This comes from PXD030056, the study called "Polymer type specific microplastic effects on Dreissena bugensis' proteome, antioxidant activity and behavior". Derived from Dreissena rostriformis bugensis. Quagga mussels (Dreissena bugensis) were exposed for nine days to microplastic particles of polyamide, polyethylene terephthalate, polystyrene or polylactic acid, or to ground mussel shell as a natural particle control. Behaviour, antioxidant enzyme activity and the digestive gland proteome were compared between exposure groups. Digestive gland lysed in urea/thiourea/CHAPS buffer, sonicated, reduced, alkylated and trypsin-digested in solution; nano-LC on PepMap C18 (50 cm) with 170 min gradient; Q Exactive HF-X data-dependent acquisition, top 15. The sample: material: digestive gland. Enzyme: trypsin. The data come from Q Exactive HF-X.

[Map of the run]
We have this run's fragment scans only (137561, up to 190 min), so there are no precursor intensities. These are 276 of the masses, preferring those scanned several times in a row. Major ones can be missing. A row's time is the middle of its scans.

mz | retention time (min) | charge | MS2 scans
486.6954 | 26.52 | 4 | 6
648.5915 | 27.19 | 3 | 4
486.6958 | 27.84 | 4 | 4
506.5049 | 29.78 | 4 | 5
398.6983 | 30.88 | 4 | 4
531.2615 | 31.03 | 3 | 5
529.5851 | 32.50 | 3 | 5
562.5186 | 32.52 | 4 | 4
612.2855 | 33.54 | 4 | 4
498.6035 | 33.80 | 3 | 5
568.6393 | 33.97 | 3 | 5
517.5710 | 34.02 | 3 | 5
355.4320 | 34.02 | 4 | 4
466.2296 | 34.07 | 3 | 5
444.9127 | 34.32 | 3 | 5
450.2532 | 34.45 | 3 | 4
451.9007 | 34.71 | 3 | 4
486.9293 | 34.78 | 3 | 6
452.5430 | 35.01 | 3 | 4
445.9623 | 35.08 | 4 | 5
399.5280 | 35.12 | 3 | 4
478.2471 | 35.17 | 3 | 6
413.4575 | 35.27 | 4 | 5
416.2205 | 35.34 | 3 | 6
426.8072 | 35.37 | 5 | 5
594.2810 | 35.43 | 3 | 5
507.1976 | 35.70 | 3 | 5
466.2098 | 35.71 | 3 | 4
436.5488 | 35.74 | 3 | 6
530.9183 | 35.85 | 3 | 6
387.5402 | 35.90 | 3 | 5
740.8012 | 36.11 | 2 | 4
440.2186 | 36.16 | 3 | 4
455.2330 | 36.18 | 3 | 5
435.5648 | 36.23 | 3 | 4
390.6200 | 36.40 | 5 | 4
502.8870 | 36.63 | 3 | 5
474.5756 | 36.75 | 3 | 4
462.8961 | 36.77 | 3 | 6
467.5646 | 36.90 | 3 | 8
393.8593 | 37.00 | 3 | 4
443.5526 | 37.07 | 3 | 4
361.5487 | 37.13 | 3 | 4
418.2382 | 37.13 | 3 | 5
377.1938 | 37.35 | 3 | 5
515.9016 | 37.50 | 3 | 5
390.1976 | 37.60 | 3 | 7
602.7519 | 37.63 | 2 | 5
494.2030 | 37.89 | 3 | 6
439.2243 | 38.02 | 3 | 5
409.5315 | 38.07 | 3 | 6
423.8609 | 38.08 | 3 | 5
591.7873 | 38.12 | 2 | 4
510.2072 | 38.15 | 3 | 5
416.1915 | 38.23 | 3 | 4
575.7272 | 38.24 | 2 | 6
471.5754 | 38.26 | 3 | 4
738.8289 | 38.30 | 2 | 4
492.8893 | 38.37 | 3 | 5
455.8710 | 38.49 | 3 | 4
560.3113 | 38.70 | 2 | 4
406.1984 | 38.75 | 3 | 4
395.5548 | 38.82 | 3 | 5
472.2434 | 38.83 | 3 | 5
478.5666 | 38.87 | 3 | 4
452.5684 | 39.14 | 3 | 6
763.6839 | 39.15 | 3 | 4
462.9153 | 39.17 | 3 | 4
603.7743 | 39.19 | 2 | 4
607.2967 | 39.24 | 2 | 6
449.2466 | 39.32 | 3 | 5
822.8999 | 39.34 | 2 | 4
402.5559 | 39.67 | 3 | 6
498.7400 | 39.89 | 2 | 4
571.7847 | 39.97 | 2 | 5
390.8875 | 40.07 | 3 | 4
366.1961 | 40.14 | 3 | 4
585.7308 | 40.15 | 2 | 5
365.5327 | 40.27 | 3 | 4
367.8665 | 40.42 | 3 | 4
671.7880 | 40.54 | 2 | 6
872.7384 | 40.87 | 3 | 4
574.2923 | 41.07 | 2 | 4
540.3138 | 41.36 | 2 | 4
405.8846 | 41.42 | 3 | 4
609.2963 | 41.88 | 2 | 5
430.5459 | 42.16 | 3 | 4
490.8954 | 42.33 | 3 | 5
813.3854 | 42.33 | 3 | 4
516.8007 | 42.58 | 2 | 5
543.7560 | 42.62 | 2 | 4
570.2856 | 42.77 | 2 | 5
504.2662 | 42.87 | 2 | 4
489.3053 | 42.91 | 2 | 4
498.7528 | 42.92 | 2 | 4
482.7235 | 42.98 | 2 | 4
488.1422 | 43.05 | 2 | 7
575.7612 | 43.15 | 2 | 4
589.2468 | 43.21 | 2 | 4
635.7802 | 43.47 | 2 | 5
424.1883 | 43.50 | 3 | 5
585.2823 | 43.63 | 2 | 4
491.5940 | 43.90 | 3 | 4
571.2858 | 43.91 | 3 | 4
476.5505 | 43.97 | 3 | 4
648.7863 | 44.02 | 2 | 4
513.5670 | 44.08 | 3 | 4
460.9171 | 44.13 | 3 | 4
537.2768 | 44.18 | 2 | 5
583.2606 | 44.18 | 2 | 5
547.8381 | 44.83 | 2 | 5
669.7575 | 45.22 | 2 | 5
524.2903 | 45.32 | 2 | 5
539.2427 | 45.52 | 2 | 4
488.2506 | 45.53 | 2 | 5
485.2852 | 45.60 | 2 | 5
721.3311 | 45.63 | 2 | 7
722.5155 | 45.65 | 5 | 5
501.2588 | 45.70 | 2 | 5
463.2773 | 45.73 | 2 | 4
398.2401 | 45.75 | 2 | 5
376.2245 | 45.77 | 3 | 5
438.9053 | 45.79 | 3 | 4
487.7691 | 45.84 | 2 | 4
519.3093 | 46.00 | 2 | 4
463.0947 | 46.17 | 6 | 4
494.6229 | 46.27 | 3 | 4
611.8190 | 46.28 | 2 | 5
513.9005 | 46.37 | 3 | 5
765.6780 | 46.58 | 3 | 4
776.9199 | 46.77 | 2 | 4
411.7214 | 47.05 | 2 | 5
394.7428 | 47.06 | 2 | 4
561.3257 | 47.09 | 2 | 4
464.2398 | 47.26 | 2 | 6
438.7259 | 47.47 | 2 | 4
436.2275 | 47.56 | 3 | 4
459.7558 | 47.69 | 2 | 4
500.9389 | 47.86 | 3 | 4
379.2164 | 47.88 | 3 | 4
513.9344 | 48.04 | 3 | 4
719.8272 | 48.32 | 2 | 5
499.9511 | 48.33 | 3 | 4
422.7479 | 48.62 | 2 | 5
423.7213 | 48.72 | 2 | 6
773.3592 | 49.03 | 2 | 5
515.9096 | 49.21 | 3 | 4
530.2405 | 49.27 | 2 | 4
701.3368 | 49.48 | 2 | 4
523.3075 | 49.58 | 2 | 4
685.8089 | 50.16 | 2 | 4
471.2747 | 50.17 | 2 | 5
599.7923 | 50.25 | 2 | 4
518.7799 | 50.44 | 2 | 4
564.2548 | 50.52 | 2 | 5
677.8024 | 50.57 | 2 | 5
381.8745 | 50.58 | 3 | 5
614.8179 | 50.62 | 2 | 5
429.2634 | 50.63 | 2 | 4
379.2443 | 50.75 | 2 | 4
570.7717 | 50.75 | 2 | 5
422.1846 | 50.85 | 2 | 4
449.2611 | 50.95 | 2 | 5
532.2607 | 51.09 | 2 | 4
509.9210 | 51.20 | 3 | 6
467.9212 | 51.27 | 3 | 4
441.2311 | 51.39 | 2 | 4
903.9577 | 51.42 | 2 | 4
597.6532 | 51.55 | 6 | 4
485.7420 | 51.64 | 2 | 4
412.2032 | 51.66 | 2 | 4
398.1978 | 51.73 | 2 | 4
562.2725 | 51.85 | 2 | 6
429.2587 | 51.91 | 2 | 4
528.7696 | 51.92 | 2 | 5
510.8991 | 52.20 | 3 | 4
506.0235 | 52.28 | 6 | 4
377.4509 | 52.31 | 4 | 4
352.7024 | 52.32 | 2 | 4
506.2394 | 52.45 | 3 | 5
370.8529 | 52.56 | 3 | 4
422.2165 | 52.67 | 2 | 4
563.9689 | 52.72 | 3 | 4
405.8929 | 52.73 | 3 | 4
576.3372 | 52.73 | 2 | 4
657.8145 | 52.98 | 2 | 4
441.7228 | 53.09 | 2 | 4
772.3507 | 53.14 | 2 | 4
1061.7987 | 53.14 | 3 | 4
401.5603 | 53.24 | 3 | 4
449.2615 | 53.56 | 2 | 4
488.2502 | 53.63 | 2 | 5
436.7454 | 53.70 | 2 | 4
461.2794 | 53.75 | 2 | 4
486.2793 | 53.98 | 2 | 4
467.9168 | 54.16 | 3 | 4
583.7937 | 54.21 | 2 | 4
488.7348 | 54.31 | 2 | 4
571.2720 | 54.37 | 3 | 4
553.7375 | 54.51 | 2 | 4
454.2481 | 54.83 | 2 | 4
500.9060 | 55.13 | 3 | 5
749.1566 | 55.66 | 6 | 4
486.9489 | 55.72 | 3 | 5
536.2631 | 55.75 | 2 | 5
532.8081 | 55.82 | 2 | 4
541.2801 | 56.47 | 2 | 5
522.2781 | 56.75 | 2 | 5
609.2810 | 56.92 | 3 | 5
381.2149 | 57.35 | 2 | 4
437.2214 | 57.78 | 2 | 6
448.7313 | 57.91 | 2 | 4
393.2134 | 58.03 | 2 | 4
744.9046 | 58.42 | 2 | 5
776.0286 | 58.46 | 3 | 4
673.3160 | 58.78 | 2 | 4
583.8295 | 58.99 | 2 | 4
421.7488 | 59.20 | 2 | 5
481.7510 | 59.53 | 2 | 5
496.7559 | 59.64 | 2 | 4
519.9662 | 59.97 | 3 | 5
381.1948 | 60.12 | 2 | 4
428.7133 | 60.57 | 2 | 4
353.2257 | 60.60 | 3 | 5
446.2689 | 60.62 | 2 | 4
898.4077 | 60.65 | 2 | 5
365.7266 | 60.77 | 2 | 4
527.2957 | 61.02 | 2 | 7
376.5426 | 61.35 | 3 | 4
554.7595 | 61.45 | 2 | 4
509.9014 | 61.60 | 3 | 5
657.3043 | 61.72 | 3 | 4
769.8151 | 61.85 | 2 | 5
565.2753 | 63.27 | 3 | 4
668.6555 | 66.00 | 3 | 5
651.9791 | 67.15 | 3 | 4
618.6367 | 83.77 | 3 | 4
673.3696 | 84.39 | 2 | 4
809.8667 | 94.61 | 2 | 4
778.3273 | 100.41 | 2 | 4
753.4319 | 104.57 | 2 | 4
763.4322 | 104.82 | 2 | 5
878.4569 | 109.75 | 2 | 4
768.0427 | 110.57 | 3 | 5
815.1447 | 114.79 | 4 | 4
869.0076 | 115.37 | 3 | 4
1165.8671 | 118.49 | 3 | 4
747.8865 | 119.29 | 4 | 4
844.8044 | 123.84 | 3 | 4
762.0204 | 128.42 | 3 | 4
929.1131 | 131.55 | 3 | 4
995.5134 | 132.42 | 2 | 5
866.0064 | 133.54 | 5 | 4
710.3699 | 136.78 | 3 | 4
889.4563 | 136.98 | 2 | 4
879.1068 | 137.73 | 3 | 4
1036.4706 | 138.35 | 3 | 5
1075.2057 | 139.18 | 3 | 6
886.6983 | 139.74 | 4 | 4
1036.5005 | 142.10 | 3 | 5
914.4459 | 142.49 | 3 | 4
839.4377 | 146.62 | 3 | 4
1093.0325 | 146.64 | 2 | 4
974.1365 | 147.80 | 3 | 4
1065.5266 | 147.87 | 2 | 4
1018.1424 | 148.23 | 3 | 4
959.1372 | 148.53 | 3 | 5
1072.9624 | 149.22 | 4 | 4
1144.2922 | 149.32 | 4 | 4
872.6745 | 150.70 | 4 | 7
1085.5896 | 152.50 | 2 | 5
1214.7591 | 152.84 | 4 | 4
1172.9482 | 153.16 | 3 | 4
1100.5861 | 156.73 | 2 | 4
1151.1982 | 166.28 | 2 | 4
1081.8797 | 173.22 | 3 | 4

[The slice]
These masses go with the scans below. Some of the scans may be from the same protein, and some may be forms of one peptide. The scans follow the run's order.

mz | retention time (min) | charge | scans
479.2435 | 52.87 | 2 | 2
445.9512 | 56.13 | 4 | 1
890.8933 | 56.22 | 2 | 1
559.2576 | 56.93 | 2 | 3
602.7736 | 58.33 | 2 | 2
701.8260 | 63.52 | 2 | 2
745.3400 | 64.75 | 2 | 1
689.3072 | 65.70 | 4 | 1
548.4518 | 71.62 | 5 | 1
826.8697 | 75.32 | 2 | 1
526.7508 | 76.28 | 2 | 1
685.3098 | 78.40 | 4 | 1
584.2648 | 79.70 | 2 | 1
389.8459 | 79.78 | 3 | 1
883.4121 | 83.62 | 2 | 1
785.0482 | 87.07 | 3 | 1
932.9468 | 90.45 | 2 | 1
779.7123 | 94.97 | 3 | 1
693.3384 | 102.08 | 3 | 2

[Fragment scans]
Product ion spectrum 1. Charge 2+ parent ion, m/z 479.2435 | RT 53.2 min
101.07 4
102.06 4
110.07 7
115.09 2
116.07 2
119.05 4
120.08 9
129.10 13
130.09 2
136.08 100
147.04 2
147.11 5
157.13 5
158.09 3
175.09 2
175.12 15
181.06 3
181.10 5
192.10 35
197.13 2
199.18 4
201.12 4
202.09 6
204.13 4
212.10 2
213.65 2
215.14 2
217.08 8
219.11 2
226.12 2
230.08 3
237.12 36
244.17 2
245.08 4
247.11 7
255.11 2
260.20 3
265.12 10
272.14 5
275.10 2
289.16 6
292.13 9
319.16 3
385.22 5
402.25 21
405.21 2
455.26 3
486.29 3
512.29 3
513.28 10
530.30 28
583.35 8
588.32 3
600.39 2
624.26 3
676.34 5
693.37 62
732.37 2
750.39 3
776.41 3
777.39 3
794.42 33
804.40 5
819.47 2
Best hit: YTYQLNR
Confidence: almost certain, 99%
Ions assigned:
175.12: y1
289.16: y2
402.25: y3
530.30: y4
693.37: y5
794.42: y6
265.12: b2
158.09: y1-NH3
272.14: y2-NH3
385.22: y3-NH3
512.29: y4-H2O
513.28: y4-NH3
676.34: y5-NH3
776.41: y6-H2O
777.39: y6-NH3
247.11: b2-H2O
237.12: a2
292.13: internal YQ
405.21: internal YQL
101.07: imm Q
136.08: imm Y

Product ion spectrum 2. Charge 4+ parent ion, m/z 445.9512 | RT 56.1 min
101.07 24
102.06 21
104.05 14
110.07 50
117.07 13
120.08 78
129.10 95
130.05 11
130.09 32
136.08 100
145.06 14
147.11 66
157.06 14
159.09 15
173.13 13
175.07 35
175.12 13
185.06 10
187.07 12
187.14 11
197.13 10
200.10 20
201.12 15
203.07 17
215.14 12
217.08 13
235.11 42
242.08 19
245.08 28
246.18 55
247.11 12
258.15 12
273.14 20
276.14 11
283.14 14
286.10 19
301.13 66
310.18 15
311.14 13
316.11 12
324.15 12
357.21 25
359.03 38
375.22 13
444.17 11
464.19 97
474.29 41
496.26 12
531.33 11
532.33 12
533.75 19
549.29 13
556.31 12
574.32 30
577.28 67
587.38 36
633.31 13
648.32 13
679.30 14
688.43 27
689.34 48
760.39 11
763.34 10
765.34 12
Best hit: GSDFQYQNAHHWYK
Confidence: highly likely, 90%
Ions assigned:
147.11: y1
310.18: y2
496.26: y3
633.31: y4
145.06: b2
129.10: y1-H2O
130.09: y1-NH3
533.75: y8-NH3++
679.30: y10-NH3++
242.08: b3-H2O
117.07: a2
101.07: imm Q
110.07: imm H
120.08: imm F
136.08: imm Y
159.09: imm W

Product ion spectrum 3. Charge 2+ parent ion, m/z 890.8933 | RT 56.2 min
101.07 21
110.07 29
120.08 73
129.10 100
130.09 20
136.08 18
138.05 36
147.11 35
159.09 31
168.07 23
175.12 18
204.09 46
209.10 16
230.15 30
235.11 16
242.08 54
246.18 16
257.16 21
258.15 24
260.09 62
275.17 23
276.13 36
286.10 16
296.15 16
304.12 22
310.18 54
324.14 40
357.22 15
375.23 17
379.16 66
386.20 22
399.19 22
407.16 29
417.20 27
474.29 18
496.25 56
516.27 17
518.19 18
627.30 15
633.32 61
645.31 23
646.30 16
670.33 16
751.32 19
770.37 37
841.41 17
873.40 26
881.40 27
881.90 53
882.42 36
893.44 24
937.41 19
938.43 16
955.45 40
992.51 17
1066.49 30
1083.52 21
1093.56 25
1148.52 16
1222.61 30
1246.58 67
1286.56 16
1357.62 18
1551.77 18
The same neutral mass as scan 2, at another charge and at about the same time. The peaks in common include scan 2's y1, y2, y3 and y4.
Best hit: GSDFQYQNAHHWYK
Confidence: almost certain, 99%
Ions assigned:
147.11: y1
310.18: y2
496.25: y3
633.32: y4
770.37: y5
841.41: y6
955.45: y7
1083.52: y8
1246.58: y9
260.09: b3
407.16: b4
129.10: y1-H2O
130.09: y1-NH3
938.43: y7-NH3
1066.49: y8-NH3
1357.62: y10-NH3
242.08: b3-H2O
518.19: b5-NH3
379.16: a4
881.90: prec-H2O++
209.10: internal AH
276.13: internal FQ
296.15: internal HW-CO
324.14: internal HW
101.07: imm Q
110.07: imm H
120.08: imm F
136.08: imm Y
159.09: imm W

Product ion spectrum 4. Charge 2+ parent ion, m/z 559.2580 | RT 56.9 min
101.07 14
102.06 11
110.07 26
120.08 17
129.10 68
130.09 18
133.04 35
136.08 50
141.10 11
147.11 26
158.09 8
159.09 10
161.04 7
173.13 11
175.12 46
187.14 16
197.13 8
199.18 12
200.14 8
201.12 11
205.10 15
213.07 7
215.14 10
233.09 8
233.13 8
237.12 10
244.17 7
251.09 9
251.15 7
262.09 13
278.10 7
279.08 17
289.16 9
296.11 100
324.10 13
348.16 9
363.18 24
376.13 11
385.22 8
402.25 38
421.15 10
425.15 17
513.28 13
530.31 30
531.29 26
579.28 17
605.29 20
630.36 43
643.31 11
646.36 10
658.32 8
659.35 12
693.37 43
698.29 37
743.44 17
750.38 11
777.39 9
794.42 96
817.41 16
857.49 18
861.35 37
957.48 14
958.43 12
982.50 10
Against scan 1, the neutral mass is about 160.03 Da heavier. Recurring here: scan 1's y1, y2, y3, y4, y5 and y6. Moved by the same mass: that scan's b2 to 425.15 (b3 here).
Best hit: C(cam)YTYQLNR
Confidence: almost certain, 99%
Ions assigned:
175.12: y1
289.16: y2
402.25: y3
530.31: y4
693.37: y5
794.42: y6
957.48: y7
324.10: b2
425.15: b3
158.09: y1-NH3
385.22: y3-NH3
513.28: y4-NH3
777.39: y6-NH3
133.04: a1
296.11: a2
101.07: imm Q
136.08: imm Y

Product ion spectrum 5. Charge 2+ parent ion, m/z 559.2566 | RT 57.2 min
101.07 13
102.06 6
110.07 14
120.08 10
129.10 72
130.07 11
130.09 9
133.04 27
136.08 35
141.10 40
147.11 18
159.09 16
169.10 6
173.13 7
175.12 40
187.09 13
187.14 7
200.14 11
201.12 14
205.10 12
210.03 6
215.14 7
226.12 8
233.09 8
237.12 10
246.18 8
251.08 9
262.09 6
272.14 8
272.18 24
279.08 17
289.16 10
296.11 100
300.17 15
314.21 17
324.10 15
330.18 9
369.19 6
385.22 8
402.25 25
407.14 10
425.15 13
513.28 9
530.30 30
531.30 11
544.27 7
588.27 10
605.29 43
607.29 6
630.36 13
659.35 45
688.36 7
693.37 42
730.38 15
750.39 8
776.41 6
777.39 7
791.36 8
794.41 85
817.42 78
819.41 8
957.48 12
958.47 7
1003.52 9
The same precursor as scan 4 and at about the same time. Shared peaks include that scan's b3, y1, y2, y3, y4, y5, y6 and y7.
Best hit: C(cam)YTYQLNR
Confidence: almost certain, 99%
Ions assigned:
175.12: y1
289.16: y2
402.25: y3
530.30: y4
693.37: y5
794.41: y6
957.48: y7
324.10: b2
425.15: b3
272.14: y2-NH3
385.22: y3-NH3
513.28: y4-NH3
776.41: y6-H2O
777.39: y6-NH3
407.14: b3-H2O
133.04: a1
296.11: a2
101.07: imm Q
136.08: imm Y

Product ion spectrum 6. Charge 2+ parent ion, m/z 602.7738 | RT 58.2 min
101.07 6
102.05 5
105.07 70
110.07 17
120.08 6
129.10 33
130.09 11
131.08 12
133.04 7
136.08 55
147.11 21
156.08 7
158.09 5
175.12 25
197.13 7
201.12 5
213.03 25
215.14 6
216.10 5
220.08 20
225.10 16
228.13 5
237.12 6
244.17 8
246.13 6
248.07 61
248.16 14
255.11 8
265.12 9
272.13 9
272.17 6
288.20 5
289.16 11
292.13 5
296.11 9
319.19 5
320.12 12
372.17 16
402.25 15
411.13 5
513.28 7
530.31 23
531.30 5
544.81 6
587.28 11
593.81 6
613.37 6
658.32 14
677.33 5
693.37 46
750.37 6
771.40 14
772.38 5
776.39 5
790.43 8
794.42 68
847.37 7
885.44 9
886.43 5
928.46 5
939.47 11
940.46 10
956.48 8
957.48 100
Relative to scan 4, this peptide measures about 87.03 Da heavier. The peaks in common include that scan's y1, y2, y3, y4, y5, y6 and y7. Shifted by that mass: scan 4's b2 to 411.13 (b3 here).
Best hit: SC(cam)YTYQLNR
Confidence: almost certain, 99%
Ions assigned:
175.12: y1
289.16: y2
402.25: y3
530.31: y4
693.37: y5
794.42: y6
957.48: y7
248.07: b2
411.13: b3
158.09: y1-NH3
272.13: y2-NH3
513.28: y4-NH3
939.47: y7-H2O
940.46: y7-NH3
220.08: a2
228.13: internal LN
237.12: internal YT-CO
265.12: internal YT
101.07: imm Q
133.04: imm C(cam)
136.08: imm Y

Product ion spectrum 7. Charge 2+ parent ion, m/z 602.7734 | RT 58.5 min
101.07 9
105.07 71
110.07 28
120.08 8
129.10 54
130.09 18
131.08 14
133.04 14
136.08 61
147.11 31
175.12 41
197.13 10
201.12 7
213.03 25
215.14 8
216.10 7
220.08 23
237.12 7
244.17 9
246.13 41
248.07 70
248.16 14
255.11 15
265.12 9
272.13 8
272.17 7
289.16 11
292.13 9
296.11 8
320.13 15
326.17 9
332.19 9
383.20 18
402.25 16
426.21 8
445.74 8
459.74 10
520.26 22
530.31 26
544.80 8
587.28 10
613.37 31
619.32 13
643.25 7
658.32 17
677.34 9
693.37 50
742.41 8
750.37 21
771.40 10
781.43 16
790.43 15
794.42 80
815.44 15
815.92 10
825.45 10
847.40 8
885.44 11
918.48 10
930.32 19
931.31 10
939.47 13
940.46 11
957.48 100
The same precursor as scan 6 and at about the same time. The peaks in common include scan 6's b2, y1, y2, y3, y4, y5, y6 and y7.
Best hit: SC(cam)YTYQLNR
Confidence: almost certain, 99%
Ions assigned:
175.12: y1
289.16: y2
402.25: y3
530.31: y4
693.37: y5
794.42: y6
957.48: y7
248.07: b2
272.13: y2-NH3
939.47: y7-H2O
940.46: y7-NH3
220.08: a2
101.07: imm Q
133.04: imm C(cam)
136.08: imm Y

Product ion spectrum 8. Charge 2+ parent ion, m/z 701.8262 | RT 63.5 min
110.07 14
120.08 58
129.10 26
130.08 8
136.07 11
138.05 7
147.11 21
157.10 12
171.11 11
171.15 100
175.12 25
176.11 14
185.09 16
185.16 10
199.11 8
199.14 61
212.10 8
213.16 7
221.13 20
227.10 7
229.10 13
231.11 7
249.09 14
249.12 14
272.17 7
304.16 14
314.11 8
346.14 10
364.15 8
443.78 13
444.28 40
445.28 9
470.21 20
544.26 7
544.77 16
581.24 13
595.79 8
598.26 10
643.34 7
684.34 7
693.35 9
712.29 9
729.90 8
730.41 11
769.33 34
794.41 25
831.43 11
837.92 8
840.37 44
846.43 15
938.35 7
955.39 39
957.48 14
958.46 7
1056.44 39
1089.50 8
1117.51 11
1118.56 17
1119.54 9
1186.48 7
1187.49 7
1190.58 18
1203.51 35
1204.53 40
Best hit: VVFTDAGNQC(cam)YK via the M+1 peak
Confidence: highly likely, 90%
Ions assigned:
147.11: y1
470.21: y3
769.33: y6
840.37: y7
955.39: y8
1056.44: y9
1203.51: y10
199.14: b2
129.10: y1-H2O
130.08: y1-NH3
581.24: y4-NH3
1186.48: y10-NH3
171.15: a2
221.13: internal FT-CO
231.11: internal FT-H2O
249.12: internal FT
120.08: imm F
136.07: imm Y

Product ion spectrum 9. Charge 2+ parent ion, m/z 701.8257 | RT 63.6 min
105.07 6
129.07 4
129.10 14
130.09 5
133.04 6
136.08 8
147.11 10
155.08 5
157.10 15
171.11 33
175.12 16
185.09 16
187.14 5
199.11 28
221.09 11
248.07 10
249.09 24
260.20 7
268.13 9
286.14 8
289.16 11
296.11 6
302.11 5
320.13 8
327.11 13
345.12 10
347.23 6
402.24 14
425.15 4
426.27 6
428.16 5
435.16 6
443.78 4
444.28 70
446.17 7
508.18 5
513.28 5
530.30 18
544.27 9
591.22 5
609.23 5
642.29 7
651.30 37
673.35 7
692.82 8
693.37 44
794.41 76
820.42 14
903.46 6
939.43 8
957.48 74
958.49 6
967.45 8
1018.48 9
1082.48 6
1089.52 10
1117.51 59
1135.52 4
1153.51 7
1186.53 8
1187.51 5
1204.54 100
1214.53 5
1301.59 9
Relative to scan 6, this peptide measures about 198.10 Da heavier. Recurring here: that scan's y1, y2, y3, y4, y5, y6 and y7. Moved by the same mass: scan 6's b2 to 446.17 (b4 here), b3 to 609.23 (b5 here).
Best hit: TPSC(cam)YTYQLNR
Confidence: almost certain, 99%
Ions assigned:
175.12: y1
289.16: y2
402.24: y3
530.30: y4
693.37: y5
794.41: y6
957.48: y7
1117.51: y8
1204.54: y9
1301.59: y10
651.30: y10++
199.11: b2
286.14: b3
446.17: b4
609.23: b5
513.28: y4-NH3
1186.53: y9-H2O
1187.51: y9-NH3
642.29: y10-H2O++
268.13: b3-H2O
428.16: b4-H2O
591.22: b5-H2O
171.11: a2
692.82: prec-H2O++
157.10: internal PS-CO
185.09: internal PS
248.07: internal SC(cam)
327.11: internal PSC(cam)-H2O
345.12: internal PSC(cam)
425.15: internal C(cam)YT
508.18: internal PSC(cam)Y
133.04: imm C(cam)
136.08: imm Y

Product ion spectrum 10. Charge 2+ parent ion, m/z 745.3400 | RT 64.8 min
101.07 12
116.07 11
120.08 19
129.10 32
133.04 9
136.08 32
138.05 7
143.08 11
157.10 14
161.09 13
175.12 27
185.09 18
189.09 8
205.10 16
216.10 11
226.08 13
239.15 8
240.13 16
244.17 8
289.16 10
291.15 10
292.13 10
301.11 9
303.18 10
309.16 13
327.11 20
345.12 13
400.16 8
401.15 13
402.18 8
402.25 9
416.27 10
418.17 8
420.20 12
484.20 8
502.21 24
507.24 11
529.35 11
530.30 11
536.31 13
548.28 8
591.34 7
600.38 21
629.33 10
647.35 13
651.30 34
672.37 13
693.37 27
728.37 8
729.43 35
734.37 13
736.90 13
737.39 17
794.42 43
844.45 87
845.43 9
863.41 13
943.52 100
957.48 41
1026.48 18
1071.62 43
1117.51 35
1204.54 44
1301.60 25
Compared with scan 9, the neutral mass is about 87.03 Da heavier. The peaks in common include that scan's y4, y5, y6, y7, y8, y9, y10 and y10++.
Best hit: STPSC(cam)YTYQLNR
Confidence: almost certain, 99%
Ions assigned:
175.12: y1
289.16: y2
402.25: y3
530.30: y4
693.37: y5
794.42: y6
957.48: y7
1117.51: y8
1204.54: y9
1301.60: y10
651.30: y10++
189.09: b2
161.09: a2
327.11: internal PSC(cam)-H2O
345.12: internal PSC(cam)
101.07: imm Q
133.04: imm C(cam)
136.08: imm Y

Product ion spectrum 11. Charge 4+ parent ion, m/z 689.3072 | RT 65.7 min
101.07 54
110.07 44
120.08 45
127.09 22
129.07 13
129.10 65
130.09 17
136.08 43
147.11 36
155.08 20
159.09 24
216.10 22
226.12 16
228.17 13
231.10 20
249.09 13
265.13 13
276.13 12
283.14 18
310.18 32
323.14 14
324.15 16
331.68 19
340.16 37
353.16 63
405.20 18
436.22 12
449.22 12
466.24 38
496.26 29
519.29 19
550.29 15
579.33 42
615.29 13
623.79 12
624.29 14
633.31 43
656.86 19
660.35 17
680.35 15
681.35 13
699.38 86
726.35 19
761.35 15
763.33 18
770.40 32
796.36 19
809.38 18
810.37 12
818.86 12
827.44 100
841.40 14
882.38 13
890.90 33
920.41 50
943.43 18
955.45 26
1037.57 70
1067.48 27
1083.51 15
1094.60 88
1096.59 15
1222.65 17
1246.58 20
Compared with scan 2, this peptide measures about 973.42 Da heavier. The peaks in common include scan 2's y1, y2, y3 and y4.
Best hit: TNHIIM(ox)TM(ox)GSDFQYQNAHHWYK
Confidence: almost certain, 99%
Ions assigned:
147.11: y1
310.18: y2
496.26: y3
633.31: y4
841.40: y6
955.45: y7
1083.51: y8
1246.58: y9
623.79: y9++
761.35: y11++
818.86: y12++
890.90: y14++
216.10: b2
353.16: b3
466.24: b4
579.33: b5
726.35: b6
129.10: y1-H2O
130.09: y1-NH3
882.38: y14-NH3++
449.22: b4-NH3
405.20: b7-H2O++
249.09: internal M(ox)T
276.13: internal FQ
324.15: internal HW
101.07: imm Q
110.07: imm H
120.08: imm F
136.08: imm Y
159.09: imm W
624.29: y9++ 13C

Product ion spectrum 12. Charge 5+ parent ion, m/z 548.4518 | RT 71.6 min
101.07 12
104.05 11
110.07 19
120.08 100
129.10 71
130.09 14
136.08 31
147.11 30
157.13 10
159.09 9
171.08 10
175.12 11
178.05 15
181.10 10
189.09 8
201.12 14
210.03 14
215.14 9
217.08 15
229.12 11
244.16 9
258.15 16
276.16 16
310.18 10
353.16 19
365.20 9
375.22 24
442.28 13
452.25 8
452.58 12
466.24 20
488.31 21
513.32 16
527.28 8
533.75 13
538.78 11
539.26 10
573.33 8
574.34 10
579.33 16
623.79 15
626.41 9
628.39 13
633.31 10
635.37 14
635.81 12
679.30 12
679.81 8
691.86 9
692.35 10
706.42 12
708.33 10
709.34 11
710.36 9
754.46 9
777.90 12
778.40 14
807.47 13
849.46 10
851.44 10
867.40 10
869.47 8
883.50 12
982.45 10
Relative to scan 11, the neutral mass is about 15.98 Da lighter. The peaks in common include that scan's b3, b4, b5, y1, y2, y4 and y9++. Shifted by that mass: scan 11's b6 to 710.36.
Best hit: TNHIIMTM(ox)GSDFQYQNAHHWYK
Confidence: highly likely, 85%
Ions assigned:
147.11: y1
310.18: y2
633.31: y4
623.79: y9++
353.16: b3
466.24: b4
579.33: b5
710.36: b6
129.10: y1-H2O
130.09: y1-NH3
533.75: y8-NH3++
679.30: y10-NH3++
692.35: b6-H2O
365.20: internal NHI
101.07: imm Q
104.05: imm M
110.07: imm H
120.08: imm F
136.08: imm Y
159.09: imm W

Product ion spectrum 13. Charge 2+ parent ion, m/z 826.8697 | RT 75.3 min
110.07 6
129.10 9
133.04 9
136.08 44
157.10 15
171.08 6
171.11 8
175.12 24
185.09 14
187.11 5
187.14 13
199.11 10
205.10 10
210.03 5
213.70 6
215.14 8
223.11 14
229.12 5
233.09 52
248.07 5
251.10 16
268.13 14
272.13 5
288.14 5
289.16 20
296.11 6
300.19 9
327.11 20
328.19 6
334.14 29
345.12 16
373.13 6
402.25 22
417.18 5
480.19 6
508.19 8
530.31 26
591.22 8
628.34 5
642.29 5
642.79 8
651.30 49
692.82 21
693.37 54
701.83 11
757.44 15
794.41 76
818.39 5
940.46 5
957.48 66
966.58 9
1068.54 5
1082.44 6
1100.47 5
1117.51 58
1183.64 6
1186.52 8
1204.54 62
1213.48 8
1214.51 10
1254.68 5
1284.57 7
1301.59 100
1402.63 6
Against scan 10, this peptide measures about 163.06 Da heavier. Recurring here: that scan's y4, y5, y6, y7, y8, y9, y10 and y10++.
Best hit: YSTPSC(cam)YTYQLNR
Confidence: almost certain, 99%
Ions assigned:
175.12: y1
289.16: y2
402.25: y3
530.31: y4
693.37: y5
794.41: y6
957.48: y7
1117.51: y8
1204.54: y9
1301.59: y10
651.30: y10++
701.83: y11++
251.10: b2
272.13: y2-NH3
940.46: y7-NH3
1186.52: y9-H2O
1284.57: y10-NH3
642.29: y10-H2O++
642.79: y10-NH3++
692.82: y11-H2O++
233.09: b2-H2O
334.14: b3-H2O
223.11: a2
157.10: internal PS-CO
171.11: internal TP-CO
185.09: internal PS
199.11: internal TP
248.07: internal SC(cam)
327.11: internal PSC(cam)-H2O
345.12: internal PSC(cam)
508.19: internal PSC(cam)Y
133.04: imm C(cam)
136.08: imm Y

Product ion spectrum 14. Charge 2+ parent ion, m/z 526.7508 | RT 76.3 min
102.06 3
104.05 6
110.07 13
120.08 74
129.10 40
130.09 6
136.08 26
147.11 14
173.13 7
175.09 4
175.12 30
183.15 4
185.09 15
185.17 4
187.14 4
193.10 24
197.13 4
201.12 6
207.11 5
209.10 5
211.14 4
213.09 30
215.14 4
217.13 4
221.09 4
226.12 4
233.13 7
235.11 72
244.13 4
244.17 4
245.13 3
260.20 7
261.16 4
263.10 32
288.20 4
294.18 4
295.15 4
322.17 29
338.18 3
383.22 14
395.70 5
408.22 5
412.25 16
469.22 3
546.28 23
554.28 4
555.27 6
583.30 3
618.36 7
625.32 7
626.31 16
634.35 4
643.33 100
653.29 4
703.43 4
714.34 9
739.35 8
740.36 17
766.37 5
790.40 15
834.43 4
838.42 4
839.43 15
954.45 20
Best hit: DFFPYAHR
Confidence: almost certain, 98%
Ions assigned:
175.12: y1
383.22: y3
546.28: y4
643.33: y5
322.17: y5++
790.40: y6
395.70: y6++
263.10: b2
295.15: y2-NH3
626.31: y5-NH3
235.11: a2
209.10: internal AH
217.13: internal FP-CO
245.13: internal FP
469.22: internal PYAH
110.07: imm H
120.08: imm F
136.08: imm Y

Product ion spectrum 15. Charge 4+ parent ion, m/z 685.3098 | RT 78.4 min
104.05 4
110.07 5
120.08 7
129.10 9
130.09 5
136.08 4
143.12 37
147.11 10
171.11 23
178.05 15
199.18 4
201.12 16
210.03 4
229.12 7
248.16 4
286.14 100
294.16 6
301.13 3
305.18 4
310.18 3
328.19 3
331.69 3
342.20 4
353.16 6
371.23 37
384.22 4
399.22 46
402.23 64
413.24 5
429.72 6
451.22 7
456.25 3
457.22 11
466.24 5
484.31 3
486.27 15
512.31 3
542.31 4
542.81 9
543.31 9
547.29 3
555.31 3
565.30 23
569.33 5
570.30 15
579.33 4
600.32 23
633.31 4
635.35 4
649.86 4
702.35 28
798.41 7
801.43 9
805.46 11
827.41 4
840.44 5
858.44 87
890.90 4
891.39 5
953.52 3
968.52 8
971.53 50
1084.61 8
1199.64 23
Same neutral mass as scan 12, at another charge, but 7 min later. A modification may sit on another residue here, which would move the fragments between the two sites. The peaks in common include scan 12's b3, b4, b5, y1, y2 and y4.
Best hit: TNHIIM(ox)TMGSDFQYQNAHHWYK
Confidence: highly likely, 85%
Could also be: TNHIIMTM(ox)GSDFQYQNAHHWYK [less likely, 5%]
Positional isomers that this scan does not fully resolve.
Ions assigned (best match):
147.11: y1
310.18: y2
633.31: y4
890.90: y14++
353.16: b3
466.24: b4
579.33: b5
827.41: b7
129.10: y1-H2O
130.09: y1-NH3
104.05: imm M
110.07: imm H
120.08: imm F
136.08: imm Y
Likely interfering peptide: AVDIIGVHYPGTK (2+, m/z 685.38): b2 171.11, y2 248.16, b3 286.14, y3 305.18, b4 399.22, y4 402.23, b5 512.31, y5 565.30, b6 569.33, y6 702.35, y7 801.43, b8 805.46, y8 858.44, b9 968.52, y9 971.53, y10 1084.61, y11 1199.64

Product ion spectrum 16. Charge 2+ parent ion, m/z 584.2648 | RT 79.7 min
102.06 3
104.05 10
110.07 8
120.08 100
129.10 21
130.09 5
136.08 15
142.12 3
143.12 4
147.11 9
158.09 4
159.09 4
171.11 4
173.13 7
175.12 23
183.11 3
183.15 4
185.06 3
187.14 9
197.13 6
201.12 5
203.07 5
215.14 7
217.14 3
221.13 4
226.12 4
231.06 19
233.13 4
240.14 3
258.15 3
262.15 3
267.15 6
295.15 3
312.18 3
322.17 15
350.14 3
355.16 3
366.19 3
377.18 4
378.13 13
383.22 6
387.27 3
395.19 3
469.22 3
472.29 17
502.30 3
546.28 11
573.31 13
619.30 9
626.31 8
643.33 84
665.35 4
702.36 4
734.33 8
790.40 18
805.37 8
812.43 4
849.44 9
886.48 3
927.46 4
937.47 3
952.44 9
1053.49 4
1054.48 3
Relative to scan 14, the neutral mass is about 115.03 Da heavier. Recurring here: scan 14's y1, y3, y4, y5, y5++ and y6. Shifted by that mass: that scan's b2 to 378.13 (b3 here).
Best hit: DDFFPYAHR
Confidence: almost certain, 99%
Ions assigned:
175.12: y1
312.18: y2
383.22: y3
546.28: y4
643.33: y5
322.17: y5++
790.40: y6
937.47: y7
231.06: b2
378.13: b3
158.09: y1-NH3
295.15: y2-NH3
366.19: y3-NH3
626.31: y5-NH3
203.07: a2
350.14: a3
469.22: internal PYAH
110.07: imm H
120.08: imm F
136.08: imm Y
Likely interfering peptide: ITFADVEESR (2+, m/z 583.79): b2 215.14, y2 262.15, y5 619.30, y6 734.33, y7 805.37, y8 952.44, y9 1053.49

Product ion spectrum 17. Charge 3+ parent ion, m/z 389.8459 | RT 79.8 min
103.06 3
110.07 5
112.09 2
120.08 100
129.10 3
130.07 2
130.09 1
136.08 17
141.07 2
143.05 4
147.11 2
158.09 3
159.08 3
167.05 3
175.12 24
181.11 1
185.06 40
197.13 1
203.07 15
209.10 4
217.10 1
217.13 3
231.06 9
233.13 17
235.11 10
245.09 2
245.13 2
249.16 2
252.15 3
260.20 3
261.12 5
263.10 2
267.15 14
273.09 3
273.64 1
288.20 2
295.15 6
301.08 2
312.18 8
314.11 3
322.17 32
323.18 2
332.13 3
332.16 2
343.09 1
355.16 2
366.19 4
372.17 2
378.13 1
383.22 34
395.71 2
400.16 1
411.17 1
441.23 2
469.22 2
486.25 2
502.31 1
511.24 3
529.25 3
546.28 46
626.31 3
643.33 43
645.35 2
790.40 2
The same neutral mass as scan 16, in a different charge state and at about the same time. The peaks in common include that scan's b3, y1, y2, y3, y4, y5, y5++ and y6.
Best hit: DDFFPYAHR
Confidence: almost certain, 99%
Ions assigned:
175.12: y1
312.18: y2
383.22: y3
546.28: y4
273.64: y4++
643.33: y5
322.17: y5++
790.40: y6
395.71: y6++
231.06: b2
378.13: b3
158.09: y1-NH3
295.15: y2-NH3
366.19: y3-NH3
529.25: y4-NH3
626.31: y5-NH3
203.07: a2
181.11: internal AH-CO
209.10: internal AH
217.13: internal FP-CO
233.13: internal PY-CO
235.11: internal YA
245.13: internal FP
261.12: internal PY
263.10: internal DF
372.17: internal YAH
469.22: internal PYAH
110.07: imm H
112.09: imm R-NH3
120.08: imm F
136.08: imm Y

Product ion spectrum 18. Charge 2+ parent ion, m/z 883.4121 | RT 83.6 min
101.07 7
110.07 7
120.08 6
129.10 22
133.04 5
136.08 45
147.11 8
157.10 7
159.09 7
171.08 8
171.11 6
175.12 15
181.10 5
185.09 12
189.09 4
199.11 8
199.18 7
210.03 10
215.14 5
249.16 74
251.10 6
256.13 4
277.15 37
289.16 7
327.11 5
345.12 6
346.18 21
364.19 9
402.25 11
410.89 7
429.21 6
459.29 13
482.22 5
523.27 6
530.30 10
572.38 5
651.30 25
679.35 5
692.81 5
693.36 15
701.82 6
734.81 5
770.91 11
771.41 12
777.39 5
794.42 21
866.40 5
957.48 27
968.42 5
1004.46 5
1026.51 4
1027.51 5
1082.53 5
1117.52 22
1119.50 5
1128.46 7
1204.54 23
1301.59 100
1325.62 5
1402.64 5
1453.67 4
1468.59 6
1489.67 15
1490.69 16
Compared with scan 13, this peptide measures about 113.08 Da heavier. Shared peaks include that scan's y5, y6, y7, y8, y9, y10, y10++ and y11++. Moved by the same mass: scan 13's b2 to 364.19 (b3 here).
Best hit: LYSTPSC(cam)YTYQLNR
Confidence: almost certain, 99%
Ions assigned:
175.12: y1
289.16: y2
402.25: y3
530.30: y4
693.36: y5
794.42: y6
957.48: y7
1117.52: y8
1204.54: y9
1301.59: y10
651.30: y10++
1402.64: y11
701.82: y11++
1489.67: y12
277.15: b2
364.19: b3
777.39: y6-NH3
692.81: y11-H2O++
346.18: b3-H2O
249.16: a2
157.10: internal PS-CO
171.08: internal ST-H2O
171.11: internal TP-CO
181.10: internal TP-H2O
185.09: internal PS
189.09: internal ST
199.11: internal TP
251.10: internal YS
327.11: internal PSC(cam)-H2O
345.12: internal PSC(cam)
101.07: imm Q
133.04: imm C(cam)
136.08: imm Y
1490.69: y12 13C

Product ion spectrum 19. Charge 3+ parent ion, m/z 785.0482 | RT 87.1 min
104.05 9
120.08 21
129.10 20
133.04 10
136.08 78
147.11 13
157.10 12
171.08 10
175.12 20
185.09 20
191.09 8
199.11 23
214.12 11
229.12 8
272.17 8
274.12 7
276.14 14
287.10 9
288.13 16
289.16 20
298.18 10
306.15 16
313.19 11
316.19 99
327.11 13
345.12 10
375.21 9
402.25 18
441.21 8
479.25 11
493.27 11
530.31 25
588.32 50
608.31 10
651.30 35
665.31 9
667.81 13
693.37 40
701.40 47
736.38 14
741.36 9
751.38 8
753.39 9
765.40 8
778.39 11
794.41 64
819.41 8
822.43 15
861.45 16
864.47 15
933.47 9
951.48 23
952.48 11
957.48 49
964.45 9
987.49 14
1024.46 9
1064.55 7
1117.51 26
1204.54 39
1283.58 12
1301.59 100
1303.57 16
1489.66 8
Against scan 18, the neutral mass is about 587.31 Da heavier. The peaks in common include that scan's y5, y6, y7, y8, y9, y10, y10++ and y12. Moved by the same mass: that scan's b2 to 864.47 (b7 here).
Best hit: M(ox)KVNVLYSTPSC(cam)YTYQLNR
Confidence: almost certain, 99%
Ions assigned:
175.12: y1
289.16: y2
402.25: y3
530.31: y4
693.37: y5
794.41: y6
957.48: y7
1117.51: y8
1204.54: y9
1301.59: y10
651.30: y10++
1489.66: y12
276.14: b2
375.21: b3
588.32: b5
701.40: b6
864.47: b7
1283.58: y10-H2O
157.10: internal PS-CO
185.09: internal PS
199.11: internal TP
214.12: internal VN
313.19: internal VNV
327.11: internal PSC(cam)-H2O
345.12: internal PSC(cam)
104.05: imm M
133.04: imm C(cam)
136.08: imm Y

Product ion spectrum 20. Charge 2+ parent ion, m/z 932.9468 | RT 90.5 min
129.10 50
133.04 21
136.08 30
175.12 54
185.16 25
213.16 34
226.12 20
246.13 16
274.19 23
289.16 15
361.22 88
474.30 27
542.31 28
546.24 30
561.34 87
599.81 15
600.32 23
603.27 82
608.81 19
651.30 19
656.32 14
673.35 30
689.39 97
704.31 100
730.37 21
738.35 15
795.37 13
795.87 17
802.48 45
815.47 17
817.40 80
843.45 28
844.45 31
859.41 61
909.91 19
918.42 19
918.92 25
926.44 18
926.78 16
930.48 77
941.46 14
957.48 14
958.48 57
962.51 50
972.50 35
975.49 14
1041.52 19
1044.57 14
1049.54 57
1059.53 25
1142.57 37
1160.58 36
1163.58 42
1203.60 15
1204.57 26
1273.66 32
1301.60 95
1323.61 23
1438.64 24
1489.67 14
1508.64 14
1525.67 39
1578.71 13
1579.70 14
Against scan 18, the neutral mass is about 99.07 Da heavier. The peaks in common include scan 18's y1, y2, y7, y10, y10++ and y12.
Best hit: VLYSTPSC(cam)YTYQLNR
Confidence: highly likely, 85%
Ions assigned:
175.12: y1
289.16: y2
957.48: y7
1301.60: y10
651.30: y10++
1489.67: y12
213.16: b2
185.16: a2
133.04: imm C(cam)
136.08: imm Y

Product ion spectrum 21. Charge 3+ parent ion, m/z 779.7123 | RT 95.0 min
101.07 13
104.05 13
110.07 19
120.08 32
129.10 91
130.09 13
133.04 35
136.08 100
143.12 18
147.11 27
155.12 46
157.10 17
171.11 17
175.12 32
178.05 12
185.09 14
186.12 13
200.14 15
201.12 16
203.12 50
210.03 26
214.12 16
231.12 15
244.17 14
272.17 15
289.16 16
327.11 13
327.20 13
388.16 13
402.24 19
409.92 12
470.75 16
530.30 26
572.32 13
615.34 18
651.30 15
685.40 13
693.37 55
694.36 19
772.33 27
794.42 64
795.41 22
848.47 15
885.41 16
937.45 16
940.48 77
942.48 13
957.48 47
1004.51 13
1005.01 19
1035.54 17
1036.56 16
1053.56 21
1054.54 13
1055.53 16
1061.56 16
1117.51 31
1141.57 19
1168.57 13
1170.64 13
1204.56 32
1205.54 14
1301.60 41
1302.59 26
Against scan 19, the neutral mass is about 16.01 Da lighter. Shared peaks include that scan's y4, y5, y6, y7, y8, y9, y10 and y10++. Moved by the same mass: that scan's b5 to 572.32, b6 to 685.40, b7 to 848.47.
Best hit: MKVNVLYSTPSC(cam)YTYQLNR
Confidence: almost certain, 98%
Ions assigned:
175.12: y1
289.16: y2
402.24: y3
530.30: y4
693.37: y5
794.42: y6
957.48: y7
1117.51: y8
1204.56: y9
1301.60: y10
651.30: y10++
572.32: b5
685.40: b6
848.47: b7
1036.56: b9
327.20: internal NVL
101.07: imm Q
104.05: imm M
133.04: imm C(cam)
136.08: imm Y

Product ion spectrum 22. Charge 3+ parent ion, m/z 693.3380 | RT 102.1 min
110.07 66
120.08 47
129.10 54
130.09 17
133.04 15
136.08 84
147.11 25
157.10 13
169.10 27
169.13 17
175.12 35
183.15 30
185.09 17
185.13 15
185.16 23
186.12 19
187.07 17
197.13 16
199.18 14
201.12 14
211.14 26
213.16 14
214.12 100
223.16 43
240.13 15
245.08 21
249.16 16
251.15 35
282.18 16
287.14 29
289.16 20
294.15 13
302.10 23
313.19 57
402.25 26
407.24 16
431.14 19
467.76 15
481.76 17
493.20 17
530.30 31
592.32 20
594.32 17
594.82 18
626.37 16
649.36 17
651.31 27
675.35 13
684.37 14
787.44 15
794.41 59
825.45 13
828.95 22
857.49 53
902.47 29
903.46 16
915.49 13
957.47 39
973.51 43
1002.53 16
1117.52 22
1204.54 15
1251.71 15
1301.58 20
Relative to scan 20, the neutral mass is about 213.11 Da heavier. The peaks in common include that scan's y1, y2, y7 and y10.
Best hit: VNVLYSTPSC(cam)YTYQLNR
Confidence: almost certain, 99%
Ions assigned:
175.12: y1
289.16: y2
402.25: y3
530.30: y4
794.41: y6
957.47: y7
1117.52: y8
1204.54: y9
1301.58: y10
214.12: b2
313.19: b3
186.12: a2
133.04: imm C(cam)
136.08: imm Y

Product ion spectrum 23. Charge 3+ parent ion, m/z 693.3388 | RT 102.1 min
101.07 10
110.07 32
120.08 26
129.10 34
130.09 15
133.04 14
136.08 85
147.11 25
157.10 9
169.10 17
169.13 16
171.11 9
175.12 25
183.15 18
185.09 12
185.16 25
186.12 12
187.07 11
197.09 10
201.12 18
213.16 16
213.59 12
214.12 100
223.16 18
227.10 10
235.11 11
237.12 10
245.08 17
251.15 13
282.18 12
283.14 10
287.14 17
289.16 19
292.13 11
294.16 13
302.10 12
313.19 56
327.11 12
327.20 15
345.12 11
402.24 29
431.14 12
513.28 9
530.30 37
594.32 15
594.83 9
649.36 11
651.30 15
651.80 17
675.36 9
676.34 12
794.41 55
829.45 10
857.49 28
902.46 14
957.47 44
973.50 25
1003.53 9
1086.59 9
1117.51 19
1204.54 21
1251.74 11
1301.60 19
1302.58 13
Same precursor as scan 22 and at about the same time. Shared peaks include scan 22's y2, y3, y4, y6, y7, y8, y9 and y10.
Best hit: VNVLYSTPSC(cam)YTYQLNR
Confidence: almost certain, 99%
Ions assigned:
175.12: y1
289.16: y2
402.24: y3
530.30: y4
794.41: y6
957.47: y7
1117.51: y8
1204.54: y9
1301.60: y10
651.30: y10++
214.12: b2
313.19: b3
513.28: y4-NH3
676.34: y5-NH3
197.09: b2-NH3
186.12: a2
157.10: internal PS-CO
185.09: internal PS
185.16: internal VL-CO
213.16: internal VL
292.13: internal YQ
327.11: internal PSC(cam)-H2O
327.20: internal NVL
345.12: internal PSC(cam)
101.07: imm Q
133.04: imm C(cam)
136.08: imm Y
651.80: y10++ 13C

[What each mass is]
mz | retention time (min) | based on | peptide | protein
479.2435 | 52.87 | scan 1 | YTYQLNR | alpha-mannosidase (A0A9D4M9P2)
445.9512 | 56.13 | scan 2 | GSDFQYQNAHHWYK | alpha-mannosidase (A0A9D4M9P2)
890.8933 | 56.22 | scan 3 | GSDFQYQNAHHWYK | alpha-mannosidase (A0A9D4M9P2)
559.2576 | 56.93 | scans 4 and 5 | C(cam)YTYQLNR | alpha-mannosidase (A0A9D4M9P2)
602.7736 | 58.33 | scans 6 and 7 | SC(cam)YTYQLNR | alpha-mannosidase (A0A9D4M9P2)
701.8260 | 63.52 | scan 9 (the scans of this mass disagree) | TPSC(cam)YTYQLNR | alpha-mannosidase (A0A9D4M9P2)
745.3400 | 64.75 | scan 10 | STPSC(cam)YTYQLNR | alpha-mannosidase (A0A9D4M9P2)
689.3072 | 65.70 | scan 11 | TNHIIM(ox)TM(ox)GSDFQYQNAHHWYK | alpha-mannosidase (A0A9D4M9P2)
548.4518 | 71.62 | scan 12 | TNHIIMTM(ox)GSDFQYQNAHHWYK | alpha-mannosidase (A0A9D4M9P2)
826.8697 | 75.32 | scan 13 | YSTPSC(cam)YTYQLNR | alpha-mannosidase (A0A9D4M9P2)
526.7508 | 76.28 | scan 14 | DFFPYAHR | alpha-mannosidase (A0A9D4M9P2)
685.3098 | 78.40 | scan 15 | TNHIIM(ox)TMGSDFQYQNAHHWYK (site uncertain) | alpha-mannosidase (A0A9D4M9P2)
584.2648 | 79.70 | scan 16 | DDFFPYAHR | alpha-mannosidase (A0A9D4M9P2)
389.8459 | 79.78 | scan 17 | DDFFPYAHR | alpha-mannosidase (A0A9D4M9P2)
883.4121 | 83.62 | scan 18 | LYSTPSC(cam)YTYQLNR | alpha-mannosidase (A0A9D4M9P2)
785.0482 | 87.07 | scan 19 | M(ox)KVNVLYSTPSC(cam)YTYQLNR | alpha-mannosidase (A0A9D4M9P2)
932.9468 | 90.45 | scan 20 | VLYSTPSC(cam)YTYQLNR | alpha-mannosidase (A0A9D4M9P2)
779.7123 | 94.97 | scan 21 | MKVNVLYSTPSC(cam)YTYQLNR | alpha-mannosidase (A0A9D4M9P2)
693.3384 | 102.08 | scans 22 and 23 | VNVLYSTPSC(cam)YTYQLNR | alpha-mannosidase (A0A9D4M9P2)

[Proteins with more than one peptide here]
- Scans 1, 2, 3, 4, 5, 6, 7, 9, 10, 11, 12, 13, 14, 15, 16, 17, 18, 19, 20, 21, 22 and 23: 14 peptides of alpha-mannosidase (DPMN_035724, A0A9D4M9P2, Dreissena polymorpha). These scans cover residues 602-623, 641-659 and 669-677 of its 1342 residues.